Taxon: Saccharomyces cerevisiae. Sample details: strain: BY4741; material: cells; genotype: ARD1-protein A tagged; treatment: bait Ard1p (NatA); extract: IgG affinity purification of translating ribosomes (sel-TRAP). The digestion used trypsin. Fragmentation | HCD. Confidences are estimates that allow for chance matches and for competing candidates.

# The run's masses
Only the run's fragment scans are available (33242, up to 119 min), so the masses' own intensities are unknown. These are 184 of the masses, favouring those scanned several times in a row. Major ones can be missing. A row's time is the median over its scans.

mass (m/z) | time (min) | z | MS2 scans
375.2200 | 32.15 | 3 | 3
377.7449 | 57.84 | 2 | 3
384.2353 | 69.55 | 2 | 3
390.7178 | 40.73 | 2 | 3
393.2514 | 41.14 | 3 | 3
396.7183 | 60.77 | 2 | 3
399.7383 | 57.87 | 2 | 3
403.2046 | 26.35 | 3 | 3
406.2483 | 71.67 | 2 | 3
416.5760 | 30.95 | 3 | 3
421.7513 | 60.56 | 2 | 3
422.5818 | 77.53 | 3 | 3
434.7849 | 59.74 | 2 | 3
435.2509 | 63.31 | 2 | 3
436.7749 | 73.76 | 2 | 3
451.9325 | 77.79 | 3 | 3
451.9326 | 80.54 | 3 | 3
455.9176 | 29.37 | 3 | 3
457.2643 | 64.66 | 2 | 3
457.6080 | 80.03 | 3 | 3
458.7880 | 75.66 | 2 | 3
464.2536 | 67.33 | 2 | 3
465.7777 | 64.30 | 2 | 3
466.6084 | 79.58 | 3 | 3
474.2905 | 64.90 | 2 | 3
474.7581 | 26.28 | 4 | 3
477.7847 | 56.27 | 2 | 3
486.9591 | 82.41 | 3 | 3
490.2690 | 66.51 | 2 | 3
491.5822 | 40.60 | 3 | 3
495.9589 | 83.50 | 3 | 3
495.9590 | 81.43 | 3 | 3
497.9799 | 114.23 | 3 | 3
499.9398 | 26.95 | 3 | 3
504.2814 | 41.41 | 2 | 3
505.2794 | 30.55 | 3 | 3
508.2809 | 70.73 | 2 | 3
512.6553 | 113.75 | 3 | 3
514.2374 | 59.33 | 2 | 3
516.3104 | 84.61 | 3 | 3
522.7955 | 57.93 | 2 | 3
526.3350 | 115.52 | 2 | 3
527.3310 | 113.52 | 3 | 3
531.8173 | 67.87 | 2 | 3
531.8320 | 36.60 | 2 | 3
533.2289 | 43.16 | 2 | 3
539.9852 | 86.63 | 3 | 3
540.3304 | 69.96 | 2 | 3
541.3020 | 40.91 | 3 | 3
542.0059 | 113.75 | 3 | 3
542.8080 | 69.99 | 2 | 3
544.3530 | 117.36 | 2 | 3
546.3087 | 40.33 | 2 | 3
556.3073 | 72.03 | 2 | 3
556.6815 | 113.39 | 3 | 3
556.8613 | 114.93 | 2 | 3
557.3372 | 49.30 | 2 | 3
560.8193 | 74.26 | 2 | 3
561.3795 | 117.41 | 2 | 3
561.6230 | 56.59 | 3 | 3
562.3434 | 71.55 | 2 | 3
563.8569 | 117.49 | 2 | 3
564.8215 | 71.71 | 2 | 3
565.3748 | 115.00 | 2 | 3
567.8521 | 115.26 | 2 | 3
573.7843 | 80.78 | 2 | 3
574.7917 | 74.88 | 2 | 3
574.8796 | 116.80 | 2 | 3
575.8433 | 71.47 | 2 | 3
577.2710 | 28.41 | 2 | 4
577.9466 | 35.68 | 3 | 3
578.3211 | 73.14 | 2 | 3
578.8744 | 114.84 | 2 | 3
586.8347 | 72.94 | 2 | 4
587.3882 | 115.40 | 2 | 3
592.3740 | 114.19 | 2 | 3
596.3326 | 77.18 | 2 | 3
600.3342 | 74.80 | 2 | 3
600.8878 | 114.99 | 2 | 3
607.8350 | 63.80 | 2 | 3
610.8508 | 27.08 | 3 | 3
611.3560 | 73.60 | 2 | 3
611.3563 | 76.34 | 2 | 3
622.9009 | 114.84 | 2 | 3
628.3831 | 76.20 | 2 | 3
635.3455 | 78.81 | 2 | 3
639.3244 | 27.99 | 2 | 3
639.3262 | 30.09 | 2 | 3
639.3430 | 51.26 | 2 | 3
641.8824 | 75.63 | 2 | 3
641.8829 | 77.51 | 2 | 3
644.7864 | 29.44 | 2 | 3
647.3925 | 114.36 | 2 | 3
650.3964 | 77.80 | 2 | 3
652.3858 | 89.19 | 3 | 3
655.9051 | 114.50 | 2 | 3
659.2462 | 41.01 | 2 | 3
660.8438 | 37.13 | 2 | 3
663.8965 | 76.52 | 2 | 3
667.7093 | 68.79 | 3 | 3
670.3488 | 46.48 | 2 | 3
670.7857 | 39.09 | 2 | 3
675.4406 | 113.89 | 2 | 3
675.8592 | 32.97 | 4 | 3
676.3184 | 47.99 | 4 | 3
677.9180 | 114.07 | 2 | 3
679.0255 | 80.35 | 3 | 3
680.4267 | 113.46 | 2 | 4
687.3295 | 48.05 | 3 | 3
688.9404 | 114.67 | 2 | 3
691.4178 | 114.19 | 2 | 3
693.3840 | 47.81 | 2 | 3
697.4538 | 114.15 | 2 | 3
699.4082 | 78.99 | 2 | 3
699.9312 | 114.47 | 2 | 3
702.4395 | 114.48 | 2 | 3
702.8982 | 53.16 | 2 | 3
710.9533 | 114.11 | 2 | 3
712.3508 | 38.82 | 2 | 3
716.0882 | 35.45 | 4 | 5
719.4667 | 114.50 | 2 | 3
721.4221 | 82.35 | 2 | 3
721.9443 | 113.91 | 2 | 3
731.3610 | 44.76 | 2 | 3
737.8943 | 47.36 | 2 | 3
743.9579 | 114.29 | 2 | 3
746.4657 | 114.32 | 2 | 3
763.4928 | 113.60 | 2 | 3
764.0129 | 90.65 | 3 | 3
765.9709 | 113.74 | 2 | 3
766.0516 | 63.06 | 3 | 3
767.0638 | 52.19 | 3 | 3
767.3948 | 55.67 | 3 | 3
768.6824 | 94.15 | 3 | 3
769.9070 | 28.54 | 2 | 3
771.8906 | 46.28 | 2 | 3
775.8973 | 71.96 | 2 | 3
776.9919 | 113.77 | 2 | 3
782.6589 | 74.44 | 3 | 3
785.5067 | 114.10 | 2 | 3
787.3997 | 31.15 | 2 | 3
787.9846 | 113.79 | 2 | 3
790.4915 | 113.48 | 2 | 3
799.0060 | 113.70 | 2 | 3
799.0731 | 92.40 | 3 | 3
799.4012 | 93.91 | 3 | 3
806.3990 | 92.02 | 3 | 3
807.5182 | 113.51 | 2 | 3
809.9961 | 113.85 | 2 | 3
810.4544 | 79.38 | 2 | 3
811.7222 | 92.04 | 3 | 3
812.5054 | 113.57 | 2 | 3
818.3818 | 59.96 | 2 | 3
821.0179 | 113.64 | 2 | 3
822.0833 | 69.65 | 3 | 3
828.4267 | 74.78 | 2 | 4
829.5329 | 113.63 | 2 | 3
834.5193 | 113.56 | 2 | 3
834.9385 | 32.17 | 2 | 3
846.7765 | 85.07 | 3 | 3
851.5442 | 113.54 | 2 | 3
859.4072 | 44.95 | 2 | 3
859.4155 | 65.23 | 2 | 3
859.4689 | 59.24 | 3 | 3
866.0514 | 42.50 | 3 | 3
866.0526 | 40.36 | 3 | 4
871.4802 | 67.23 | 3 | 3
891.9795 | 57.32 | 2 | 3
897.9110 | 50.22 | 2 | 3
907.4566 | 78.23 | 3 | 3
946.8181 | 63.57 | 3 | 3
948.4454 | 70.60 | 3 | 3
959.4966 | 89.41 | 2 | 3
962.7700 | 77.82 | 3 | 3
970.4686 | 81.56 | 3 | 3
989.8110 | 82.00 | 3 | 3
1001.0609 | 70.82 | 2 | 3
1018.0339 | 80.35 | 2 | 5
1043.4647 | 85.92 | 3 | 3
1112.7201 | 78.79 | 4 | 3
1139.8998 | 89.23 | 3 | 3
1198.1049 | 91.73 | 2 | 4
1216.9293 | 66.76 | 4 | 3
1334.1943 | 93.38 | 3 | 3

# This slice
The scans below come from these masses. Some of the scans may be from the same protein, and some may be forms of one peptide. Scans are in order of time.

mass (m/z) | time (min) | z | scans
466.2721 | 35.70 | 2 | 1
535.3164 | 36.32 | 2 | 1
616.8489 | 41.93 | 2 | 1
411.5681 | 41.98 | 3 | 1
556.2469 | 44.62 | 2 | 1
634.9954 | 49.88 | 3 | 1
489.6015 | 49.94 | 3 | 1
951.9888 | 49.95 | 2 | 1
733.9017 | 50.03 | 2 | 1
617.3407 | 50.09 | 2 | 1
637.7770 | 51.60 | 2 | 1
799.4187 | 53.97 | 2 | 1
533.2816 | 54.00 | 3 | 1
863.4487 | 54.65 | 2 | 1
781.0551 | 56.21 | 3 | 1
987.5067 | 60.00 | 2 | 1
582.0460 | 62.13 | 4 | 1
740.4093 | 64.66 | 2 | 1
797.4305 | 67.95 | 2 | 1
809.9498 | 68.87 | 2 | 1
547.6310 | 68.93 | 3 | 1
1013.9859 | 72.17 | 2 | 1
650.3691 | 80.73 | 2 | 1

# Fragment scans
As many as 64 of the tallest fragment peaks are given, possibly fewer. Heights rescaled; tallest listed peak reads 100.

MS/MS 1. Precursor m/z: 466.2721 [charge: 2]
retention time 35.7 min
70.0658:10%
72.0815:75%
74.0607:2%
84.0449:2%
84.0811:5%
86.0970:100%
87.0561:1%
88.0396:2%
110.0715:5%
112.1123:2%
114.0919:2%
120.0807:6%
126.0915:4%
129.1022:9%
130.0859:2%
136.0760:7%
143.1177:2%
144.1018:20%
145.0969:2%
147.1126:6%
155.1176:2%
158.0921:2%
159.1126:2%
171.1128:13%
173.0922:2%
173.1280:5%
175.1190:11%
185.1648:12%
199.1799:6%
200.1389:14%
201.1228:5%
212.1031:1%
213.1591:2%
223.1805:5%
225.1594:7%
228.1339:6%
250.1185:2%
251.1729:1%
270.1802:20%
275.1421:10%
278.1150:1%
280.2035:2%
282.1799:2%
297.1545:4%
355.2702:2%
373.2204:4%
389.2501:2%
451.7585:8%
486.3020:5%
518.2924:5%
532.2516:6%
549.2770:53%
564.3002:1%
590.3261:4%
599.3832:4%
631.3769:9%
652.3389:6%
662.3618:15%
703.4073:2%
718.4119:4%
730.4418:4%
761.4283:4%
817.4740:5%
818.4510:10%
Suggested sequence: LGVLPNYR (prob. 0.98)
From: N-alpha-acetyltransferase NAT5 (NAT5, Q08689)
What each peak is: 175.1190 (y1); 549.2770 (y4); 275.1421 (y4++); 662.3618 (y5); 761.4283 (y6); 818.4510 (y7); 171.1128 (b2); 270.1802 (b3); 158.0921 (y1-NH3); 532.2516 (y4-NH3); 143.1177 (a2); 185.1648 (int(VL-CO)); 212.1031 (int(PN)); 213.1591 (int(VL)); 250.1185 (int(NY-CO)); 278.1150 (int(NY)); 70.0658 (imm(P)); 72.0815 (imm(V)); 86.0970 (imm(L/I)); 87.0561 (imm(N)); 136.0760 (imm(Y))

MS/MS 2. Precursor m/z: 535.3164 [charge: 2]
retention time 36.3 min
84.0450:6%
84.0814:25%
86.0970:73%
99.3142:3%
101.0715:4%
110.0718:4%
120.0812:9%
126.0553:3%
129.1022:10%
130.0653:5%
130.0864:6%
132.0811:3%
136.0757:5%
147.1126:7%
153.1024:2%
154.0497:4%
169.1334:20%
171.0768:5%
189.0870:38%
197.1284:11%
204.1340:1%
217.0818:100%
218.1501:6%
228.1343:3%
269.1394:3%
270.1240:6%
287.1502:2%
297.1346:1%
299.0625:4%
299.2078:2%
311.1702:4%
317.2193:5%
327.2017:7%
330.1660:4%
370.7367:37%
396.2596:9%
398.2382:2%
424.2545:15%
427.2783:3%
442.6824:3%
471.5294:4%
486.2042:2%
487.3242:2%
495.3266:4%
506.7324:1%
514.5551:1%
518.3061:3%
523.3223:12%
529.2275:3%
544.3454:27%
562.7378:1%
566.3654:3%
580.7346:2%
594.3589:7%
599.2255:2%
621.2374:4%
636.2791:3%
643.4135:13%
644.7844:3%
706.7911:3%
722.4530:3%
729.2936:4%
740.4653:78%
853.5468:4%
Suggested sequence: SEIPVGGLVAK (prob. 0.99)
From: N-alpha-acetyltransferase NAT5 (NAT5, Q08689)
What each peak is: 147.1126 (y1); 218.1501 (y2); 317.2193 (y3); 487.3242 (y5); 544.3454 (y6); 643.4135 (y7); 740.4653 (y8); 370.7367 (y8++); 853.5468 (y9); 427.2783 (y9++); 217.0818 (b2); 330.1660 (b3); 129.1022 (y1-H2O); 130.0864 (y1-NH3); 299.2078 (y3-H2O); 189.0870 (a2); 169.1334 (int(PV-CO)); 197.1284 (int(PV)); 228.1343 (int(GGL)); 311.1702 (int(PVGG)); 327.2017 (int(VGGL)); 424.2545 (int(PVGGL)); 523.3223 (int(PVGGLV)); 84.0450 (imm(E-H2O)); 84.0814 (imm(K-NH3)); 86.0970 (imm(L/I))

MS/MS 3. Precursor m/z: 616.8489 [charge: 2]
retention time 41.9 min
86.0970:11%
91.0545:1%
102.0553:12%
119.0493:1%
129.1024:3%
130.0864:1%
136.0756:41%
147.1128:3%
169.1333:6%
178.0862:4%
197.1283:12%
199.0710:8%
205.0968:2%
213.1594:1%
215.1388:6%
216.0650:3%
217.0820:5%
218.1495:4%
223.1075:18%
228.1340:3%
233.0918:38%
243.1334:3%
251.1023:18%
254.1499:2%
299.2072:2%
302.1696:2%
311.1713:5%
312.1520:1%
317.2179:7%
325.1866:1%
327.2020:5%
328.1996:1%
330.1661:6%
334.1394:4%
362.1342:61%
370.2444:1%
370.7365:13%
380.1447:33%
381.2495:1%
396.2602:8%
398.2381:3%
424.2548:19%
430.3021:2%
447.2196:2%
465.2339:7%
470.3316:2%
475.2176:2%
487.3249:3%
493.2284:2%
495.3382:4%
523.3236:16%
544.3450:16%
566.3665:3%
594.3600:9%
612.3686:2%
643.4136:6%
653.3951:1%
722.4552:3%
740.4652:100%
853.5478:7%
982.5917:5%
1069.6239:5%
Compared with scan 2, this peptide measures about 163.06 Da heavier. Recurring here: that scan's y2, y3, y5, y6, y7, y8, y8++ and y9. Shifted by that mass: scan 2's b2 to 380.1447 (b3 here), b3 to 493.2284 (b4 here).
Suggested sequence: YSEIPVGGLVAK (prob. 0.99)
From: N-alpha-acetyltransferase NAT5 (NAT5, Q08689)
What each peak is: 147.1128 (y1); 218.1495 (y2); 317.2179 (y3); 430.3021 (y4); 487.3249 (y5); 544.3450 (y6); 643.4136 (y7); 740.4652 (y8); 370.7365 (y8++); 853.5478 (y9); 982.5917 (y10); 1069.6239 (y11); 251.1023 (b2); 380.1447 (b3); 493.2284 (b4); 129.1024 (y1-H2O); 130.0864 (y1-NH3); 299.2072 (y3-H2O); 233.0918 (b2-H2O); 362.1342 (b3-H2O); 475.2176 (b4-H2O); 223.1075 (a2); 465.2339 (a4); 169.1333 (int(PV-CO)); 197.1283 (int(PV)); 199.0710 (int(SE-H2O)); 213.1594 (int(LV)); 215.1388 (int(EI-CO)); 217.0820 (int(SE)); 228.1340 (int(GGL)); 243.1334 (int(EI)); 254.1499 (int(PVG)); 311.1713 (int(PVGG)); 327.2020 (int(VGGL)); 330.1661 (int(SEI)); 424.2548 (int(PVGGL)); 523.3236 (int(PVGGLV)); 86.0970 (imm(L/I)); 102.0553 (imm(E)); 136.0756 (imm(Y))

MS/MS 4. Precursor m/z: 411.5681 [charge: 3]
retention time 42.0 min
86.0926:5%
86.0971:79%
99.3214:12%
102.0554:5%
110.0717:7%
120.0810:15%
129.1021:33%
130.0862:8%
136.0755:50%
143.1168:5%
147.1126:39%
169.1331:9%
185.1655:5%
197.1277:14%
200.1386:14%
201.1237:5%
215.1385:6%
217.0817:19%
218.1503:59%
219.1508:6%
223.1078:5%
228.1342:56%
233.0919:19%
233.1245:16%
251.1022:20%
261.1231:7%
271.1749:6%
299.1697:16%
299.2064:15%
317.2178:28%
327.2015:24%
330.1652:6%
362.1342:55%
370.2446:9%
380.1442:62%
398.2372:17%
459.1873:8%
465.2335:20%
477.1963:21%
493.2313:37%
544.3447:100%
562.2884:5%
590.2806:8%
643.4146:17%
Same neutral mass as scan 3, at another charge and at about the same time. The peaks in common include that scan's b2, b3, b4, y1, y2, y3, y6 and y7.
Suggested sequence: YSEIPVGGLVAK (prob. 0.99)
From: N-alpha-acetyltransferase NAT5 (NAT5, Q08689)
What each peak is: 147.1126 (y1); 218.1503 (y2); 317.2178 (y3); 544.3447 (y6); 643.4146 (y7); 251.1022 (b2); 380.1442 (b3); 493.2313 (b4); 590.2806 (b5); 129.1021 (y1-H2O); 130.0862 (y1-NH3); 200.1386 (y2-H2O); 201.1237 (y2-NH3); 299.2064 (y3-H2O); 233.0919 (b2-H2O); 362.1342 (b3-H2O); 223.1078 (a2); 465.2335 (a4); 562.2884 (a5); 169.1331 (int(PV-CO)); 197.1277 (int(PV)); 217.0817 (int(SE)); 228.1342 (int(GGL)); 327.2015 (int(VGGL)); 330.1652 (int(SEI)); 86.0971 (imm(L/I)); 102.0554 (imm(E)); 136.0755 (imm(Y))

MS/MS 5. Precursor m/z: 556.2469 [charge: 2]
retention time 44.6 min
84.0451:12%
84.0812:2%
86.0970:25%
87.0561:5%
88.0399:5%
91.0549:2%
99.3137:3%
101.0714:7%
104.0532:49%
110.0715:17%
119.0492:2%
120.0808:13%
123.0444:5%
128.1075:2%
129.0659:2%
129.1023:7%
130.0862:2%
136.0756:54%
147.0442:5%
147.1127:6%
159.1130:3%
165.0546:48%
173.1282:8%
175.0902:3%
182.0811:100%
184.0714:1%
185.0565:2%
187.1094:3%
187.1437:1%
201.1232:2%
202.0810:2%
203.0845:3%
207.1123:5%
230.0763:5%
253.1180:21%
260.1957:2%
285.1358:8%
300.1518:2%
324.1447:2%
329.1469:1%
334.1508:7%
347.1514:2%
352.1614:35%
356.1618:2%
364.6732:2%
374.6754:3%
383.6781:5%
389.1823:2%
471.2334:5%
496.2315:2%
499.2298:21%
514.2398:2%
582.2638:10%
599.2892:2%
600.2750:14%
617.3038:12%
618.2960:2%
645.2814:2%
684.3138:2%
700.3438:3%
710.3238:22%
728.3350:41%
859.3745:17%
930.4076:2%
Suggested sequence: DVHFTQMAY (prob. 0.99)
From: N-alpha-acetyltransferase NAT5 (NAT5, Q08689)
What each peak is: 182.0811 (y1); 253.1180 (y2); 352.1614 (b3); 499.2298 (b4); 600.2750 (b5); 728.3350 (b6); 364.6732 (b6++); 859.3745 (b7); 930.4076 (b8); 334.1508 (b3-H2O); 582.2638 (b5-H2O); 710.3238 (b6-H2O); 356.1618 (b6-NH3++); 88.0399 (a1); 187.1094 (a2); 471.2334 (a4); 700.3438 (a6); 175.0902 (int(MA-CO)); 203.0845 (int(MA)); 285.1358 (int(HF)); 514.2398 (int(HFTQ)); 84.0451 (imm(Q-NH3)); 101.0714 (imm(Q)); 104.0532 (imm(M)); 110.0715 (imm(H)); 120.0808 (imm(F)); 136.0756 (imm(Y))

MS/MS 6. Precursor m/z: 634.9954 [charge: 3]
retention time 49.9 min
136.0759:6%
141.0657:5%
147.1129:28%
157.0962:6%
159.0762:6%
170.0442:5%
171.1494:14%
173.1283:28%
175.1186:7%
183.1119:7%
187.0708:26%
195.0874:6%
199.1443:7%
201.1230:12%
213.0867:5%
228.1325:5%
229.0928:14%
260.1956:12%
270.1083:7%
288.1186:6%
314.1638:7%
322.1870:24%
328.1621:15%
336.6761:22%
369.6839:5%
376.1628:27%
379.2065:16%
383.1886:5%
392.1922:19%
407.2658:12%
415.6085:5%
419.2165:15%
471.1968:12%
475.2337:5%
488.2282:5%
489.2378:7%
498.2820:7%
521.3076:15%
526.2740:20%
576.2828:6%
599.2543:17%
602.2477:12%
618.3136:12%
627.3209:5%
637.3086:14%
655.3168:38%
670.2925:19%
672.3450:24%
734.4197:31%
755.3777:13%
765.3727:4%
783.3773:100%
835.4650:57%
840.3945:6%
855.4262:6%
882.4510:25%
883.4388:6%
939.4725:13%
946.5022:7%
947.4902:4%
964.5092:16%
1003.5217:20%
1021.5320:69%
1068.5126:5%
Suggested sequence: IAHGFEQVGETVNNFIK (prob. 0.99)
From: N-alpha-acetyltransferase NAT5 (NAT5, Q08689)
What each peak is: 147.1129 (y1); 260.1956 (y2); 407.2658 (y3); 521.3076 (y4); 734.4197 (y6); 835.4650 (y7); 964.5092 (y8); 1021.5320 (y9); 322.1870 (b3); 379.2065 (b4); 526.2740 (b5); 655.3168 (b6); 328.1621 (b6++); 783.3773 (b7); 392.1922 (b7++); 882.4510 (b8); 939.4725 (b9); 1068.5126 (b10); 946.5022 (y8-H2O); 947.4902 (y8-NH3); 1003.5217 (y9-H2O); 637.3086 (b6-H2O); 765.3727 (b7-H2O); 383.1886 (b7-H2O++); 576.2828 (b11-H2O++); 498.2820 (a5); 627.3209 (a6); 755.3777 (a7); 157.0962 (int(VG)); 159.0762 (int(GE-CO)); 173.1283 (int(TV-CO)); 183.1119 (int(TV-H2O)); 187.0708 (int(GE)); 195.0874 (int(HG)); 201.1230 (int(TV)); 228.1325 (int(QV)); 229.0928 (int(NN)); 270.1083 (int(GET-H2O)); 288.1186 (int(GET)); 376.1628 (int(NNF)); 471.1968 (int(HGFE))

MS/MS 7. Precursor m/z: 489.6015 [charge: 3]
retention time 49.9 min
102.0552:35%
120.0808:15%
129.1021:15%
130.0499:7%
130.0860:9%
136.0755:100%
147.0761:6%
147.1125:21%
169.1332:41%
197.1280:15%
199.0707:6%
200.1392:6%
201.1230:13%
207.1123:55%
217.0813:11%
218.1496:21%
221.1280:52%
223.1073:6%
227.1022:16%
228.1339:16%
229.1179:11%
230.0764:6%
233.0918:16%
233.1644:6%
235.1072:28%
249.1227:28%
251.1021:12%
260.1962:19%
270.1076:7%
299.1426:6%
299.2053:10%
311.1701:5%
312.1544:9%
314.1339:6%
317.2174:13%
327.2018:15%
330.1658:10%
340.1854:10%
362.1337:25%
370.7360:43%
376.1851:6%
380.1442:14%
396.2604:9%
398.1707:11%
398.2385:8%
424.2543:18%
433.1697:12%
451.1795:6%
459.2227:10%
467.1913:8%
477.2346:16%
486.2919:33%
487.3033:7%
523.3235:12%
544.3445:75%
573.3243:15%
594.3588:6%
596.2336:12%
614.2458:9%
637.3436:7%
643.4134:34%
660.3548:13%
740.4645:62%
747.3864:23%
Relative to scan 3, the neutral mass is about 234.10 Da heavier. Shared peaks include scan 3's y1, y2, y3, y6, y7, y8 and y8++. Shifted by that mass: that scan's b3 to 614.2458 (b5 here).
Suggested sequence: AYYSEIPVGGLVAK (prob. 0.99)
From: N-alpha-acetyltransferase NAT5 (NAT5, Q08689)
What each peak is: 147.1125 (y1); 218.1496 (y2); 317.2174 (y3); 544.3445 (y6); 643.4134 (y7); 740.4645 (y8); 370.7360 (y8++); 235.1072 (b2); 398.1707 (b3); 614.2458 (b5); 129.1021 (y1-H2O); 130.0860 (y1-NH3); 200.1392 (y2-H2O); 201.1230 (y2-NH3); 299.2053 (y3-H2O); 467.1913 (b4-H2O); 596.2336 (b5-H2O); 207.1123 (a2); 169.1332 (int(PV-CO)); 197.1280 (int(PV)); 199.0707 (int(SE-H2O)); 217.0813 (int(SE)); 223.1073 (int(YS-CO)); 228.1339 (int(GGL)); 233.0918 (int(YS-H2O)); 251.1021 (int(YS)); 311.1701 (int(PVGG)); 312.1544 (int(SEI-H2O)); 327.2018 (int(VGGL)); 330.1658 (int(SEI)); 340.1854 (int(EIP)); 362.1337 (int(YSE-H2O)); 380.1442 (int(YSE)); 424.2543 (int(PVGGL)); 523.3235 (int(PVGGLV)); 102.0552 (imm(E)); 136.0755 (imm(Y))

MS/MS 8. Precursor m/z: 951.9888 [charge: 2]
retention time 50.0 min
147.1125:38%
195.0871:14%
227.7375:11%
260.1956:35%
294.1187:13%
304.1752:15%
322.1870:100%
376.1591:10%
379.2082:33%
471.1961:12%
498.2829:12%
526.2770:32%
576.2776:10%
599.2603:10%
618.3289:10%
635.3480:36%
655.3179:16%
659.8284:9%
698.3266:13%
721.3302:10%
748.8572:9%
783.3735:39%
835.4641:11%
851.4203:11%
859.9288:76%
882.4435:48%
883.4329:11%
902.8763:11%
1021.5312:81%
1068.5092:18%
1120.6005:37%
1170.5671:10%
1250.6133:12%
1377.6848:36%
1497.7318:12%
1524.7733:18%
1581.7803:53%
The same neutral mass as scan 6, at another charge and at about the same time. The peaks in common include that scan's b6, b7, b8, b10, y1, y2, y7 and y9.
Suggested sequence: IAHGFEQVGETVNNFIK (prob. 0.99)
From: N-alpha-acetyltransferase NAT5 (NAT5, Q08689)
What each peak is: 147.1125 (y1); 260.1956 (y2); 635.3480 (y5); 835.4641 (y7); 1021.5312 (y9); 1120.6005 (y10); 1377.6848 (y12); 1524.7733 (y13); 1581.7803 (y14); 859.9288 (y15++); 322.1870 (b3); 379.2082 (b4); 526.2770 (b5); 655.3179 (b6); 783.3735 (b7); 882.4435 (b8); 1068.5092 (b10); 748.8572 (b14++); 618.3289 (y5-NH3); 851.4203 (y15-NH3++); 304.1752 (b3-H2O); 576.2776 (b11-H2O++); 1250.6133 (b12-H2O); 498.2829 (a5); 195.0871 (int(HG)); 376.1591 (int(NNF)); 471.1961 (int(HGFE))

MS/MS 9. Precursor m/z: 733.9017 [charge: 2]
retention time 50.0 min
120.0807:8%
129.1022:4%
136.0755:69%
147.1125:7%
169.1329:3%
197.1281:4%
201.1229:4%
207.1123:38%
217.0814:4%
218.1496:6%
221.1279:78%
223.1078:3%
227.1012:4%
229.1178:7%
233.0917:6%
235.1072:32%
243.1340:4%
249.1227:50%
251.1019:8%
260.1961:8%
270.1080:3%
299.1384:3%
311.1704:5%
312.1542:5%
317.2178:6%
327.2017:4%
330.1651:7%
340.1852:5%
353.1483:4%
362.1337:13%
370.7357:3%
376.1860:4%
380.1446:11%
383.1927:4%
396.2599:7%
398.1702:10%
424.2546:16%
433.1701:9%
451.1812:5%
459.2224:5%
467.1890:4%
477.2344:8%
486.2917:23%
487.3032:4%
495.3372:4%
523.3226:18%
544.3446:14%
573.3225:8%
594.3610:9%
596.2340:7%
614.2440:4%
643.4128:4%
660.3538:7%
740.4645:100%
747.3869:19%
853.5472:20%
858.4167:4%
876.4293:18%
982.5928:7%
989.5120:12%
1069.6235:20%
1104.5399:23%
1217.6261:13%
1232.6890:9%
The same neutral mass as scan 7, at another charge and at about the same time. Recurring here: that scan's b5, y1, y2, y3, y6, y7, y8 and y8++.
Suggested sequence: AYYSEIPVGGLVAK (prob. 0.99)
From: N-alpha-acetyltransferase NAT5 (NAT5, Q08689)
What each peak is: 147.1125 (y1); 218.1496 (y2); 317.2178 (y3); 544.3446 (y6); 643.4128 (y7); 740.4645 (y8); 370.7357 (y8++); 853.5472 (y9); 982.5928 (y10); 1069.6235 (y11); 1232.6890 (y12); 235.1072 (b2); 398.1702 (b3); 614.2440 (b5); 129.1022 (y1-H2O); 201.1229 (y2-NH3); 467.1890 (b4-H2O); 596.2340 (b5-H2O); 207.1123 (a2); 169.1329 (int(PV-CO)); 197.1281 (int(PV)); 217.0814 (int(SE)); 223.1078 (int(YS-CO)); 233.0917 (int(YS-H2O)); 243.1340 (int(EI)); 251.1019 (int(YS)); 311.1704 (int(PVGG)); 312.1542 (int(SEI-H2O)); 327.2017 (int(VGGL)); 330.1651 (int(SEI)); 340.1852 (int(EIP)); 362.1337 (int(YSE-H2O)); 380.1446 (int(YSE)); 424.2546 (int(PVGGL)); 523.3226 (int(PVGGLV)); 136.0755 (imm(Y))

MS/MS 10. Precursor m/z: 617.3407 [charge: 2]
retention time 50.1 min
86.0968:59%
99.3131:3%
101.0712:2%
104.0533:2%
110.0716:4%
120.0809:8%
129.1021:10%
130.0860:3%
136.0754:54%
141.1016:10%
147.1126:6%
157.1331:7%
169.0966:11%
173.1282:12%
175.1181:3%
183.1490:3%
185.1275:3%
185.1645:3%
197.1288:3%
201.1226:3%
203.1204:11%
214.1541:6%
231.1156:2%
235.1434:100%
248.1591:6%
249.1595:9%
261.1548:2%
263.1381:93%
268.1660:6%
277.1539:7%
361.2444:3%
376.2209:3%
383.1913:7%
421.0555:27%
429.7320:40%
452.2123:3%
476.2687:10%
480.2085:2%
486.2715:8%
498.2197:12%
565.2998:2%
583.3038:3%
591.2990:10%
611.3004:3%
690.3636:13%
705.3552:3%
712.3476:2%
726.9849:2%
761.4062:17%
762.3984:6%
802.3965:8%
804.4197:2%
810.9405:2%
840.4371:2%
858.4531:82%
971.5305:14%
Suggested sequence: VYLPAVDDLTK (prob. 0.99)
From: N-alpha-acetyltransferase NAT5 (NAT5, Q08689)
What each peak is: 147.1126 (y1); 248.1591 (y2); 361.2444 (y3); 476.2687 (y4); 591.2990 (y5); 690.3636 (y6); 761.4062 (y7); 858.4531 (y8); 429.7320 (y8++); 971.5305 (y9); 486.2715 (y9++); 263.1381 (b2); 376.2209 (b3); 129.1021 (y1-H2O); 130.0860 (y1-NH3); 840.4371 (y8-H2O); 235.1434 (a2); 141.1016 (int(PA-CO)); 169.0966 (int(PA)); 249.1595 (int(YL-CO)); 268.1660 (int(PAV)); 277.1539 (int(YL)); 383.1913 (int(PAVD)); 498.2197 (int(PAVDD)); 611.3004 (int(PAVDDL)); 86.0968 (imm(L/I)); 136.0754 (imm(Y))

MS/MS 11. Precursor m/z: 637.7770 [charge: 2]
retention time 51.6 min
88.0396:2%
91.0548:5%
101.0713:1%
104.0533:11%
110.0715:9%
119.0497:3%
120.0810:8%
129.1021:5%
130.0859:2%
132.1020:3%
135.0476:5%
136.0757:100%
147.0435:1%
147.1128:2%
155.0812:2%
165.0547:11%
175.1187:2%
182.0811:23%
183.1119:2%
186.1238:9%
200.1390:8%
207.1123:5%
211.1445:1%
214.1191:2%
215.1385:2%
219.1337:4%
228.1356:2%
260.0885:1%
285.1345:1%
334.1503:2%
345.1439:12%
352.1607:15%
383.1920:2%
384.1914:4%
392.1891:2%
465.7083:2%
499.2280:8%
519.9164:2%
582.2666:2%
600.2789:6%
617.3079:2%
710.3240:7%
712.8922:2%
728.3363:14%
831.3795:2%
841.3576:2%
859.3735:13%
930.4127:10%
Relative to scan 5, this peptide measures about 163.06 Da heavier. Shared peaks include that scan's b3, b4, b5, b6, b7, b8 and y1.
Suggested sequence: DVHFTQMAYY (prob. 0.99)
From: N-alpha-acetyltransferase NAT5 (NAT5, Q08689)
What each peak is: 182.0811 (y1); 345.1439 (y2); 352.1607 (b3); 499.2280 (b4); 600.2789 (b5); 728.3363 (b6); 859.3735 (b7); 930.4127 (b8); 465.7083 (b8++); 334.1503 (b3-H2O); 582.2666 (b5-H2O); 710.3240 (b6-H2O); 841.3576 (b7-H2O); 88.0396 (a1); 831.3795 (a7); 285.1345 (int(HF)); 101.0713 (imm(Q)); 104.0533 (imm(M)); 110.0715 (imm(H)); 120.0810 (imm(F)); 136.0757 (imm(Y))

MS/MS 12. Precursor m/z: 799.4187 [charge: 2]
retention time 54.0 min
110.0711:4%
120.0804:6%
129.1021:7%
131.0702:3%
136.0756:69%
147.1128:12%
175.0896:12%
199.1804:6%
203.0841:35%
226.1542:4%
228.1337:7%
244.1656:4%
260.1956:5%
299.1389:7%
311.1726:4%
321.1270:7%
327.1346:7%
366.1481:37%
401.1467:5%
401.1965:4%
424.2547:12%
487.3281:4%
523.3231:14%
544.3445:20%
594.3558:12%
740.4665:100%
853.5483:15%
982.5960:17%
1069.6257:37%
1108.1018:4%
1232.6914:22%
Relative to scan 9, the neutral mass is about 131.03 Da heavier. Recurring here: that scan's y1, y6, y8, y9, y10, y11 and y12. Shifted by that mass: that scan's b2 to 366.1481 (b3 here).
Suggested sequence: MAYYSEIPVGGLVAK (prob. 0.99)
From: N-alpha-acetyltransferase NAT5 (NAT5, Q08689)
What each peak is: 147.1128 (y1); 487.3281 (y5); 544.3445 (y6); 740.4665 (y8); 853.5483 (y9); 982.5960 (y10); 1069.6257 (y11); 1232.6914 (y12); 203.0841 (b2); 366.1481 (b3); 129.1021 (y1-H2O); 175.0896 (a2); 228.1337 (int(GGL)); 299.1389 (int(YY-CO)); 311.1726 (int(PVGG)); 327.1346 (int(YY)); 424.2547 (int(PVGGL)); 523.3231 (int(PVGGLV)); 136.0756 (imm(Y))

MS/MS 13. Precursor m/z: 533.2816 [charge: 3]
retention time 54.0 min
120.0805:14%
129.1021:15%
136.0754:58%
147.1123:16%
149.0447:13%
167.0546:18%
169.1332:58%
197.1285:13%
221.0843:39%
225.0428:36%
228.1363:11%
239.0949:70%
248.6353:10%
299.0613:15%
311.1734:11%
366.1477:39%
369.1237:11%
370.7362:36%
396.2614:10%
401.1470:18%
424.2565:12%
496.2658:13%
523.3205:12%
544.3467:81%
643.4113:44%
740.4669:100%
Same neutral mass as scan 12, at another charge and at about the same time. The peaks in common include scan 12's b3, y1, y6 and y8.
Suggested sequence: MAYYSEIPVGGLVAK (prob. 0.90)
From: N-alpha-acetyltransferase NAT5 (NAT5, Q08689)
What each peak is: 147.1123 (y1); 544.3467 (y6); 643.4113 (y7); 740.4669 (y8); 370.7362 (y8++); 366.1477 (b3); 129.1021 (y1-H2O); 169.1332 (int(PV-CO)); 197.1285 (int(PV)); 311.1734 (int(PVGG)); 424.2565 (int(PVGGL)); 523.3205 (int(PVGGLV)); 136.0754 (imm(Y))

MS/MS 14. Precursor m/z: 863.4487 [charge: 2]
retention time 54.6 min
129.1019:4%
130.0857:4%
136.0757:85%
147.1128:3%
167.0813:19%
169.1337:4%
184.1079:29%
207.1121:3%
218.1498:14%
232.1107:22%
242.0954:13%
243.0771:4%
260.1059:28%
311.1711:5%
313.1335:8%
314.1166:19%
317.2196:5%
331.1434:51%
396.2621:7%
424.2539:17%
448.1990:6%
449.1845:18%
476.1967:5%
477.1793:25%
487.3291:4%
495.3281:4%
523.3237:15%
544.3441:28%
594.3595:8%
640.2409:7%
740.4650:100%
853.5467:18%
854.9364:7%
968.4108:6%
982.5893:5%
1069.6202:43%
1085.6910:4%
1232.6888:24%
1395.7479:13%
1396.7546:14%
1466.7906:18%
Compared with scan 13, the neutral mass is about 128.06 Da heavier. The peaks in common include scan 13's y1, y6 and y8.
Suggested sequence: QMAYYSEIPVGGLVAK (prob. 0.99)
From: N-alpha-acetyltransferase NAT5 (NAT5, Q08689)
What each peak is: 147.1128 (y1); 218.1498 (y2); 317.2196 (y3); 487.3291 (y5); 544.3441 (y6); 740.4650 (y8); 853.5467 (y9); 982.5893 (y10); 1069.6202 (y11); 1232.6888 (y12); 1395.7479 (y13); 1466.7906 (y14); 260.1059 (b2); 331.1434 (b3); 129.1019 (y1-H2O); 130.0857 (y1-NH3); 242.0954 (b2-H2O); 243.0771 (b2-NH3); 313.1335 (b3-H2O); 314.1166 (b3-NH3); 476.1967 (b4-H2O); 477.1793 (b4-NH3); 640.2409 (b5-NH3); 968.4108 (b8-H2O); 232.1107 (a2); 854.9364 (precursor-NH3++); 311.1711 (int(PVGG)); 424.2539 (int(PVGGL)); 523.3237 (int(PVGGLV)); 136.0757 (imm(Y)); 1396.7546 (y13 13C)

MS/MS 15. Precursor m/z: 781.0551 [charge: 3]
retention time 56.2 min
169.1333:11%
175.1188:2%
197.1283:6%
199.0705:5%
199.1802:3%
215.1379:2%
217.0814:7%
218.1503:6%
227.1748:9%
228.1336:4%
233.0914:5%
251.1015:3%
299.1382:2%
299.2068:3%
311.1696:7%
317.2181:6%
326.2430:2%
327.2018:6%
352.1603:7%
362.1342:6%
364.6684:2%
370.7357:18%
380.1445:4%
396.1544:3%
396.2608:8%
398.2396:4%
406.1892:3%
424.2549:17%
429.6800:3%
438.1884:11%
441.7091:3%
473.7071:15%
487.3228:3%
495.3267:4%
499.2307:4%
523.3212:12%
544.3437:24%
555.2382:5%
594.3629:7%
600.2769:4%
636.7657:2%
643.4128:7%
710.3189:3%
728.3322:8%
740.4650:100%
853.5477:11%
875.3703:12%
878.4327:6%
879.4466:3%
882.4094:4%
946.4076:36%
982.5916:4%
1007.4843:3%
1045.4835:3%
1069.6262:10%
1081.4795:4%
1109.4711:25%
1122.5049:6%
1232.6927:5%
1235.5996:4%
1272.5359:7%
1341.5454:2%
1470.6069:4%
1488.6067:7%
Compared with scan 14, this peptide measures about 615.26 Da heavier. The peaks in common include scan 14's y3, y5, y6, y8, y9, y10, y11 and y12. Moved by the same mass: scan 14's b2 to 875.3703 (b7 here), b3 to 946.4076 (b8 here).
Suggested sequence: DVHFTQM(ox)AYYSEIPVGGLVAK (prob. 0.99)
From: N-alpha-acetyltransferase NAT5 (NAT5, Q08689)
What each peak is: 218.1503 (y2); 317.2181 (y3); 487.3228 (y5); 544.3437 (y6); 643.4128 (y7); 740.4650 (y8); 370.7357 (y8++); 853.5477 (y9); 982.5916 (y10); 1069.6262 (y11); 1232.6927 (y12); 352.1603 (b3); 499.2307 (b4); 600.2769 (b5); 728.3322 (b6); 364.6684 (b6++); 875.3703 (b7); 438.1884 (b7++); 946.4076 (b8); 473.7071 (b8++); 1109.4711 (b9); 555.2382 (b9++); 1272.5359 (b10); 636.7657 (b10++); 1488.6067 (b12); 299.2068 (y3-H2O); 710.3189 (b6-H2O); 429.6800 (b7-NH3++); 882.4094 (b8-CH4SO); 1341.5454 (b11-H2O); 1470.6069 (b12-H2O); 1081.4795 (a9); 169.1333 (int(PV-CO)); 197.1283 (int(PV)); 199.0705 (int(SE-H2O)); 217.0814 (int(SE)); 228.1336 (int(GGL)); 233.0914 (int(YS-H2O)); 251.1015 (int(YS)); 311.1696 (int(PVGG)); 327.2018 (int(VGGL)); 362.1342 (int(YSE-H2O)); 380.1445 (int(YSE)); 424.2549 (int(PVGGL)); 523.3212 (int(PVGGLV))

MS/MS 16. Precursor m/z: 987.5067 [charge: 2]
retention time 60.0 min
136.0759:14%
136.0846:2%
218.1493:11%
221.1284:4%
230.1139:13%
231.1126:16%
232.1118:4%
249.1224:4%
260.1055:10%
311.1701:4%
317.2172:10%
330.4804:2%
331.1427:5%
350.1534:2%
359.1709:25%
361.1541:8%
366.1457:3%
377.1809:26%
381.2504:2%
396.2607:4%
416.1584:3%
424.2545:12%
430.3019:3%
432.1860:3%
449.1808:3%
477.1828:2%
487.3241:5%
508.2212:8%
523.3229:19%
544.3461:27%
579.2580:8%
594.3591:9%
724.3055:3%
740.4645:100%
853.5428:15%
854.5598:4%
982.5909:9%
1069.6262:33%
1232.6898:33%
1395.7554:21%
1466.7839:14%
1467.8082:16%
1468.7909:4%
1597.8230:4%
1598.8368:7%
Compared with scan 14, this peptide measures about 248.12 Da heavier. Recurring here: that scan's y6, y8, y9, y10, y11, y12, y13 and y14. Moved by the same mass: scan 14's b2 to 508.2212 (b4 here), b3 to 579.2580 (b5 here).
Suggested sequence: FTQMAYYSEIPVGGLVAK (prob. 0.99)
From: N-alpha-acetyltransferase NAT5 (NAT5, Q08689)
What each peak is: 218.1493 (y2); 317.2172 (y3); 430.3019 (y4); 487.3241 (y5); 544.3461 (y6); 740.4645 (y8); 853.5428 (y9); 982.5909 (y10); 1069.6262 (y11); 1232.6898 (y12); 1395.7554 (y13); 1466.7839 (y14); 1597.8230 (y15); 249.1224 (b2); 377.1809 (b3); 508.2212 (b4); 579.2580 (b5); 231.1126 (b2-H2O); 359.1709 (b3-H2O); 724.3055 (b6-H2O); 221.1284 (a2); 230.1139 (int(TQ)); 232.1118 (int(QM-CO)); 260.1055 (int(QM)); 311.1701 (int(PVGG)); 331.1427 (int(QMA)); 361.1541 (int(TQM)); 366.1457 (int(MAY)); 424.2545 (int(PVGGL)); 523.3229 (int(PVGGLV)); 136.0759 (imm(Y)); 1598.8368 (y15 13C)

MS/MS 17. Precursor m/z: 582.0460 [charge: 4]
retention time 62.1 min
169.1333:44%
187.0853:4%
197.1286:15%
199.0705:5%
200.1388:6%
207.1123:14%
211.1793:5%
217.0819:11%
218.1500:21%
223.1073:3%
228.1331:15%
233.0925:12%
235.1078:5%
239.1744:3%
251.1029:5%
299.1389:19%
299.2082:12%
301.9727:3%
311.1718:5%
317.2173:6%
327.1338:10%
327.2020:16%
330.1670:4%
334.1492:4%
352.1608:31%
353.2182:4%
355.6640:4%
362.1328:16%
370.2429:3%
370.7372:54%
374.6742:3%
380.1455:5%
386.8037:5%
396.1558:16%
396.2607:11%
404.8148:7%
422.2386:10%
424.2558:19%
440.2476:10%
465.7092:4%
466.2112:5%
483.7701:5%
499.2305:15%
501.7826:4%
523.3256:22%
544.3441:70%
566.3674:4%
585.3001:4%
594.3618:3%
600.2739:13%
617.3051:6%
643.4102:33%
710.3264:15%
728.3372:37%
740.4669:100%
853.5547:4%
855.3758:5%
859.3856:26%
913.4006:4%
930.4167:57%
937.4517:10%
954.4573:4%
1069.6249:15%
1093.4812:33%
Against scan 15, this peptide measures about 15.99 Da lighter. The peaks in common include scan 15's y2, y3, y6, y7, y8, y8++, y9 and y11. Shifted by that mass, divided by the ion's charge: scan 15's b7 to 859.3856, b8 to 930.4167, b8++ to 465.7092, b9 to 1093.4812.
Suggested sequence: DVHFTQMAYYSEIPVGGLVAK (prob. 0.99)
From: N-alpha-acetyltransferase NAT5 (NAT5, Q08689)
What each peak is: 218.1500 (y2); 317.2173 (y3); 544.3441 (y6); 643.4102 (y7); 740.4669 (y8); 370.7372 (y8++); 853.5547 (y9); 1069.6249 (y11); 352.1608 (b3); 499.2305 (b4); 600.2739 (b5); 728.3372 (b6); 859.3856 (b7); 930.4167 (b8); 465.7092 (b8++); 1093.4812 (b9); 200.1388 (y2-H2O); 299.2082 (y3-H2O); 334.1492 (b3-H2O); 710.3264 (b6-H2O); 355.6640 (b6-H2O++); 913.4006 (b8-NH3); 169.1333 (int(PV-CO)); 197.1286 (int(PV)); 199.0705 (int(SE-H2O)); 207.1123 (int(AY-CO)); 217.0819 (int(SE)); 223.1073 (int(YS-CO)); 228.1331 (int(GGL)); 233.0925 (int(YS-H2O)); 235.1078 (int(AY)); 251.1029 (int(YS)); 299.1389 (int(YY-CO)); 311.1718 (int(PVGG)); 327.1338 (int(YY)); 327.2020 (int(VGGL)); 330.1670 (int(SEI)); 362.1328 (int(YSE-H2O)); 380.1455 (int(YSE)); 424.2558 (int(PVGGL)); 523.3256 (int(PVGGLV))

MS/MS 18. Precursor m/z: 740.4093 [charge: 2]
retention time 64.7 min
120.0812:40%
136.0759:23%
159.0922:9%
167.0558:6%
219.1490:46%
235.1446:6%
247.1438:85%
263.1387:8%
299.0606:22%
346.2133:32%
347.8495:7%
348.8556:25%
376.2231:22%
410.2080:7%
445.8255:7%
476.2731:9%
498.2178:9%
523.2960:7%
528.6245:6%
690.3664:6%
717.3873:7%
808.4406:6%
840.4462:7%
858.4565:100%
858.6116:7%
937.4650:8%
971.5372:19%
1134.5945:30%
Against scan 10, the neutral mass is about 246.14 Da heavier. Recurring here: that scan's y4, y6, y8 and y9.
Suggested sequence: VFVYLPAVDDLTK (prob. 0.99)
From: N-alpha-acetyltransferase NAT5 (NAT5, Q08689)
What each peak is: 476.2731 (y4); 690.3664 (y6); 858.4565 (y8); 971.5372 (y9); 1134.5945 (y10); 247.1438 (b2); 346.2133 (b3); 840.4462 (y8-H2O); 219.1490 (a2); 235.1446 (int(VY-CO)); 263.1387 (int(VY)); 376.2231 (int(VYL)); 410.2080 (int(FVY)); 498.2178 (int(PAVDD)); 120.0812 (imm(F)); 136.0759 (imm(Y))

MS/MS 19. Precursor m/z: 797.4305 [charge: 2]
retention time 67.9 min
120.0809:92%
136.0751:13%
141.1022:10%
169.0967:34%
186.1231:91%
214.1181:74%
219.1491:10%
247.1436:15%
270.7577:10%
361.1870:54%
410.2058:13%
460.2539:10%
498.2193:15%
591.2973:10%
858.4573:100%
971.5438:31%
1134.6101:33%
Against scan 18, the neutral mass is about 114.04 Da heavier. Recurring here: that scan's y8, y9 and y10. Shifted by that mass: that scan's b2 to 361.1870 (b3 here), b3 to 460.2539 (b4 here).
Suggested sequence: NVFVYLPAVDDLTK (prob. 0.90)
From: N-alpha-acetyltransferase NAT5 (NAT5, Q08689)
What each peak is: 591.2973 (y5); 858.4573 (y8); 971.5438 (y9); 1134.6101 (y10); 214.1181 (b2); 361.1870 (b3); 460.2539 (b4); 186.1231 (a2); 141.1022 (int(PA-CO)); 169.0967 (int(PA)); 219.1491 (int(VF-CO)); 247.1436 (int(VF)); 410.2058 (int(FVY)); 498.2193 (int(PAVDD)); 120.0809 (imm(F)); 136.0751 (imm(Y))

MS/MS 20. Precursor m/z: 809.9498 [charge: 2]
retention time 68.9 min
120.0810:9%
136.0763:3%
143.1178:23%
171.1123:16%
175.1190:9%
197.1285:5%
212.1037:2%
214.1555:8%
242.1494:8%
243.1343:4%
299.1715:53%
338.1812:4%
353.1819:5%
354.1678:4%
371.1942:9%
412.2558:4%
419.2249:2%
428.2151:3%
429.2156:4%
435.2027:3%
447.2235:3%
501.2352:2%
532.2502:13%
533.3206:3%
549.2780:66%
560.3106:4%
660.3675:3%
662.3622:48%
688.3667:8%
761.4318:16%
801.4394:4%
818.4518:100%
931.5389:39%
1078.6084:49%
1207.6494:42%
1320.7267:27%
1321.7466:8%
Against scan 1, the neutral mass is about 687.36 Da heavier. Recurring here: scan 1's y1, y4, y5, y6 and y7.
Suggested sequence: GIQIEFLGVLPNYR (prob. 0.99)
From: N-alpha-acetyltransferase NAT5 (NAT5, Q08689)
What each peak is: 175.1190 (y1); 338.1812 (y2); 549.2780 (y4); 662.3622 (y5); 761.4318 (y6); 818.4518 (y7); 931.5389 (y8); 1078.6084 (y9); 1207.6494 (y10); 1320.7267 (y11); 171.1123 (b2); 299.1715 (b3); 412.2558 (b4); 688.3667 (b6); 435.2027 (y3-NH3); 532.2502 (y4-NH3); 143.1178 (a2); 660.3675 (a6); 212.1037 (int(PN)); 214.1555 (int(IQ-CO)); 242.1494 (int(IQ)); 243.1343 (int(IE)); 353.1819 (int(QIE-H2O)); 371.1942 (int(QIE)); 447.2235 (int(EFLG)); 120.0810 (imm(F)); 136.0763 (imm(Y))

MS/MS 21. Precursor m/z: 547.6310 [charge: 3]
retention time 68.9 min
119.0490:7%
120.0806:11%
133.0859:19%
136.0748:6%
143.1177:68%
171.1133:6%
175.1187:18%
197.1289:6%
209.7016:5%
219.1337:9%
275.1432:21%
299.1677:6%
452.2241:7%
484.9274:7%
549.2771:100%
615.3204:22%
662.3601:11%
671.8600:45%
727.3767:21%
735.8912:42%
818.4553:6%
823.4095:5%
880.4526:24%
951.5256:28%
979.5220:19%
Compared with scan 20, the neutral mass is about 21.99 Da heavier. Shared peaks include scan 20's b2, b3, y1, y4, y5 and y7.
Suggested sequence: GIQIEFLGVLPNYR, carrying a sodium ion in place of a proton (+21.982 Da) at an undetermined site (prob. 0.90)
From: N-alpha-acetyltransferase NAT5 (NAT5, Q08689)
What each peak is: 175.1187 (y1); 452.2241 (y3); 549.2771 (y4); 275.1432 (y4++); 662.3601 (y5); 818.4553 (y7); 615.3204 (y10++); 671.8600 (y11++); 735.8912 (y12++); 171.1133 (b2); 299.1677 (b3); 880.4526 (b8); 979.5220 (b9); 727.3767 (y12-NH3++); 143.1177 (a2); 951.5256 (a9); 120.0806 (imm(F)); 136.0748 (imm(Y))

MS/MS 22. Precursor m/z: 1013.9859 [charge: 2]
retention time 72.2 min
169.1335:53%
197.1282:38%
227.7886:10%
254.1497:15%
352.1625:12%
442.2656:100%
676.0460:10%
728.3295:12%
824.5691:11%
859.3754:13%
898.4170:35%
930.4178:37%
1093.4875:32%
Relative to scan 17, this peptide measures about 298.20 Da lighter. The peaks in common include scan 17's b3, b6, b7, b8 and b9. Shifted by that mass: that scan's y8 to 442.2656 (y5 here).
Suggested sequence: DVHFTQMAYYSEIPVGGL (prob. 0.90)
From: N-alpha-acetyltransferase NAT5 (NAT5, Q08689)
What each peak is: 442.2656 (y5); 352.1625 (b3); 728.3295 (b6); 859.3754 (b7); 930.4178 (b8); 1093.4875 (b9); 898.4170 (y16-NH3++); 169.1335 (int(PV-CO)); 197.1282 (int(PV)); 254.1497 (int(PVG))

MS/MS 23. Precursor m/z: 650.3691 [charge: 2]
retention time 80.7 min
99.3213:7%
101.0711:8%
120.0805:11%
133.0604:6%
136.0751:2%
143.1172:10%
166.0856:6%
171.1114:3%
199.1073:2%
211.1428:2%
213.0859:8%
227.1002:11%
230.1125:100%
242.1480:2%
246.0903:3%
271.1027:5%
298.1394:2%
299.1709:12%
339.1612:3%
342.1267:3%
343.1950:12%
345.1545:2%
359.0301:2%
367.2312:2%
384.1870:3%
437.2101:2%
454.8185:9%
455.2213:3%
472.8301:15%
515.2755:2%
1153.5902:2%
Relative to scan 20, the neutral mass is about 319.16 Da lighter. Recurring here: scan 20's b2 and b3. Moved by the same mass: that scan's y4 to 230.1125 (y2 here), y5 to 343.1950 (y3 here).
Suggested sequence: GIQIEFLGVLPN (prob. 0.70)
From: N-alpha-acetyltransferase NAT5 (NAT5, Q08689), if the peptide is right
What each peak is: 133.0604 (y1); 230.1125 (y2); 343.1950 (y3); 171.1114 (b2); 299.1709 (b3); 213.0859 (y2-NH3); 143.1172 (a2); 211.1428 (int(LP)); 242.1480 (int(IQ)); 367.2312 (int(GVLP)); 101.0711 (imm(Q)); 120.0805 (imm(F))

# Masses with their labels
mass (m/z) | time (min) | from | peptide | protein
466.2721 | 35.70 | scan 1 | LGVLPNYR | NAT5
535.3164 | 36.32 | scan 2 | SEIPVGGLVAK | NAT5
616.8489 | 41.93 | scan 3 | YSEIPVGGLVAK | NAT5
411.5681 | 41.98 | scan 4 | YSEIPVGGLVAK | NAT5
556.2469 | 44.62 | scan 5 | DVHFTQMAY | NAT5
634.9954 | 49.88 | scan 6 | IAHGFEQVGETVNNFIK | NAT5
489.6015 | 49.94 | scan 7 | AYYSEIPVGGLVAK | NAT5
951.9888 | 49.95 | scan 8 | IAHGFEQVGETVNNFIK | NAT5
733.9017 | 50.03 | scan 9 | AYYSEIPVGGLVAK | NAT5
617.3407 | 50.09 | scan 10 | VYLPAVDDLTK | NAT5
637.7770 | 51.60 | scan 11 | DVHFTQMAYY | NAT5
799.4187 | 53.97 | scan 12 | MAYYSEIPVGGLVAK | NAT5
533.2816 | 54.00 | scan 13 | MAYYSEIPVGGLVAK | NAT5
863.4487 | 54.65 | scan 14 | QMAYYSEIPVGGLVAK | NAT5
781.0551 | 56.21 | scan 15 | DVHFTQM(ox)AYYSEIPVGGLVAK | NAT5
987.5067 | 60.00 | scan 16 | FTQMAYYSEIPVGGLVAK | NAT5
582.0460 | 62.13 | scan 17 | DVHFTQMAYYSEIPVGGLVAK | NAT5
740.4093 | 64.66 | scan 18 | VFVYLPAVDDLTK | NAT5
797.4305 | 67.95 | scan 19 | NVFVYLPAVDDLTK | NAT5
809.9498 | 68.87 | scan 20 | GIQIEFLGVLPNYR | NAT5
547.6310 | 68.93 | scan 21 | GIQIEFLGVLPNYR and a sodium ion in place of a proton (+21.982 Da), position not fixed by the fragments | NAT5
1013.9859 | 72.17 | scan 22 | DVHFTQMAYYSEIPVGGL | NAT5
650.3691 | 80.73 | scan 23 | GIQIEFLGVLPN (uncertain) | NAT5, if the peptide is right

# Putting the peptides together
- Scans 1, 2, 3, 4, 5, 6, 7, 8, 9, 10, 11, 12, 13, 14, 15, 16, 17, 18, 19, 20, 21 and 22: 16 peptides of N-alpha-acetyltransferase NAT5 (NAT5, Q08689). These scans cover residues 57-77, 90-103, 126-139 and 143-159 of its 176 residues. Scan 23 may belong here too.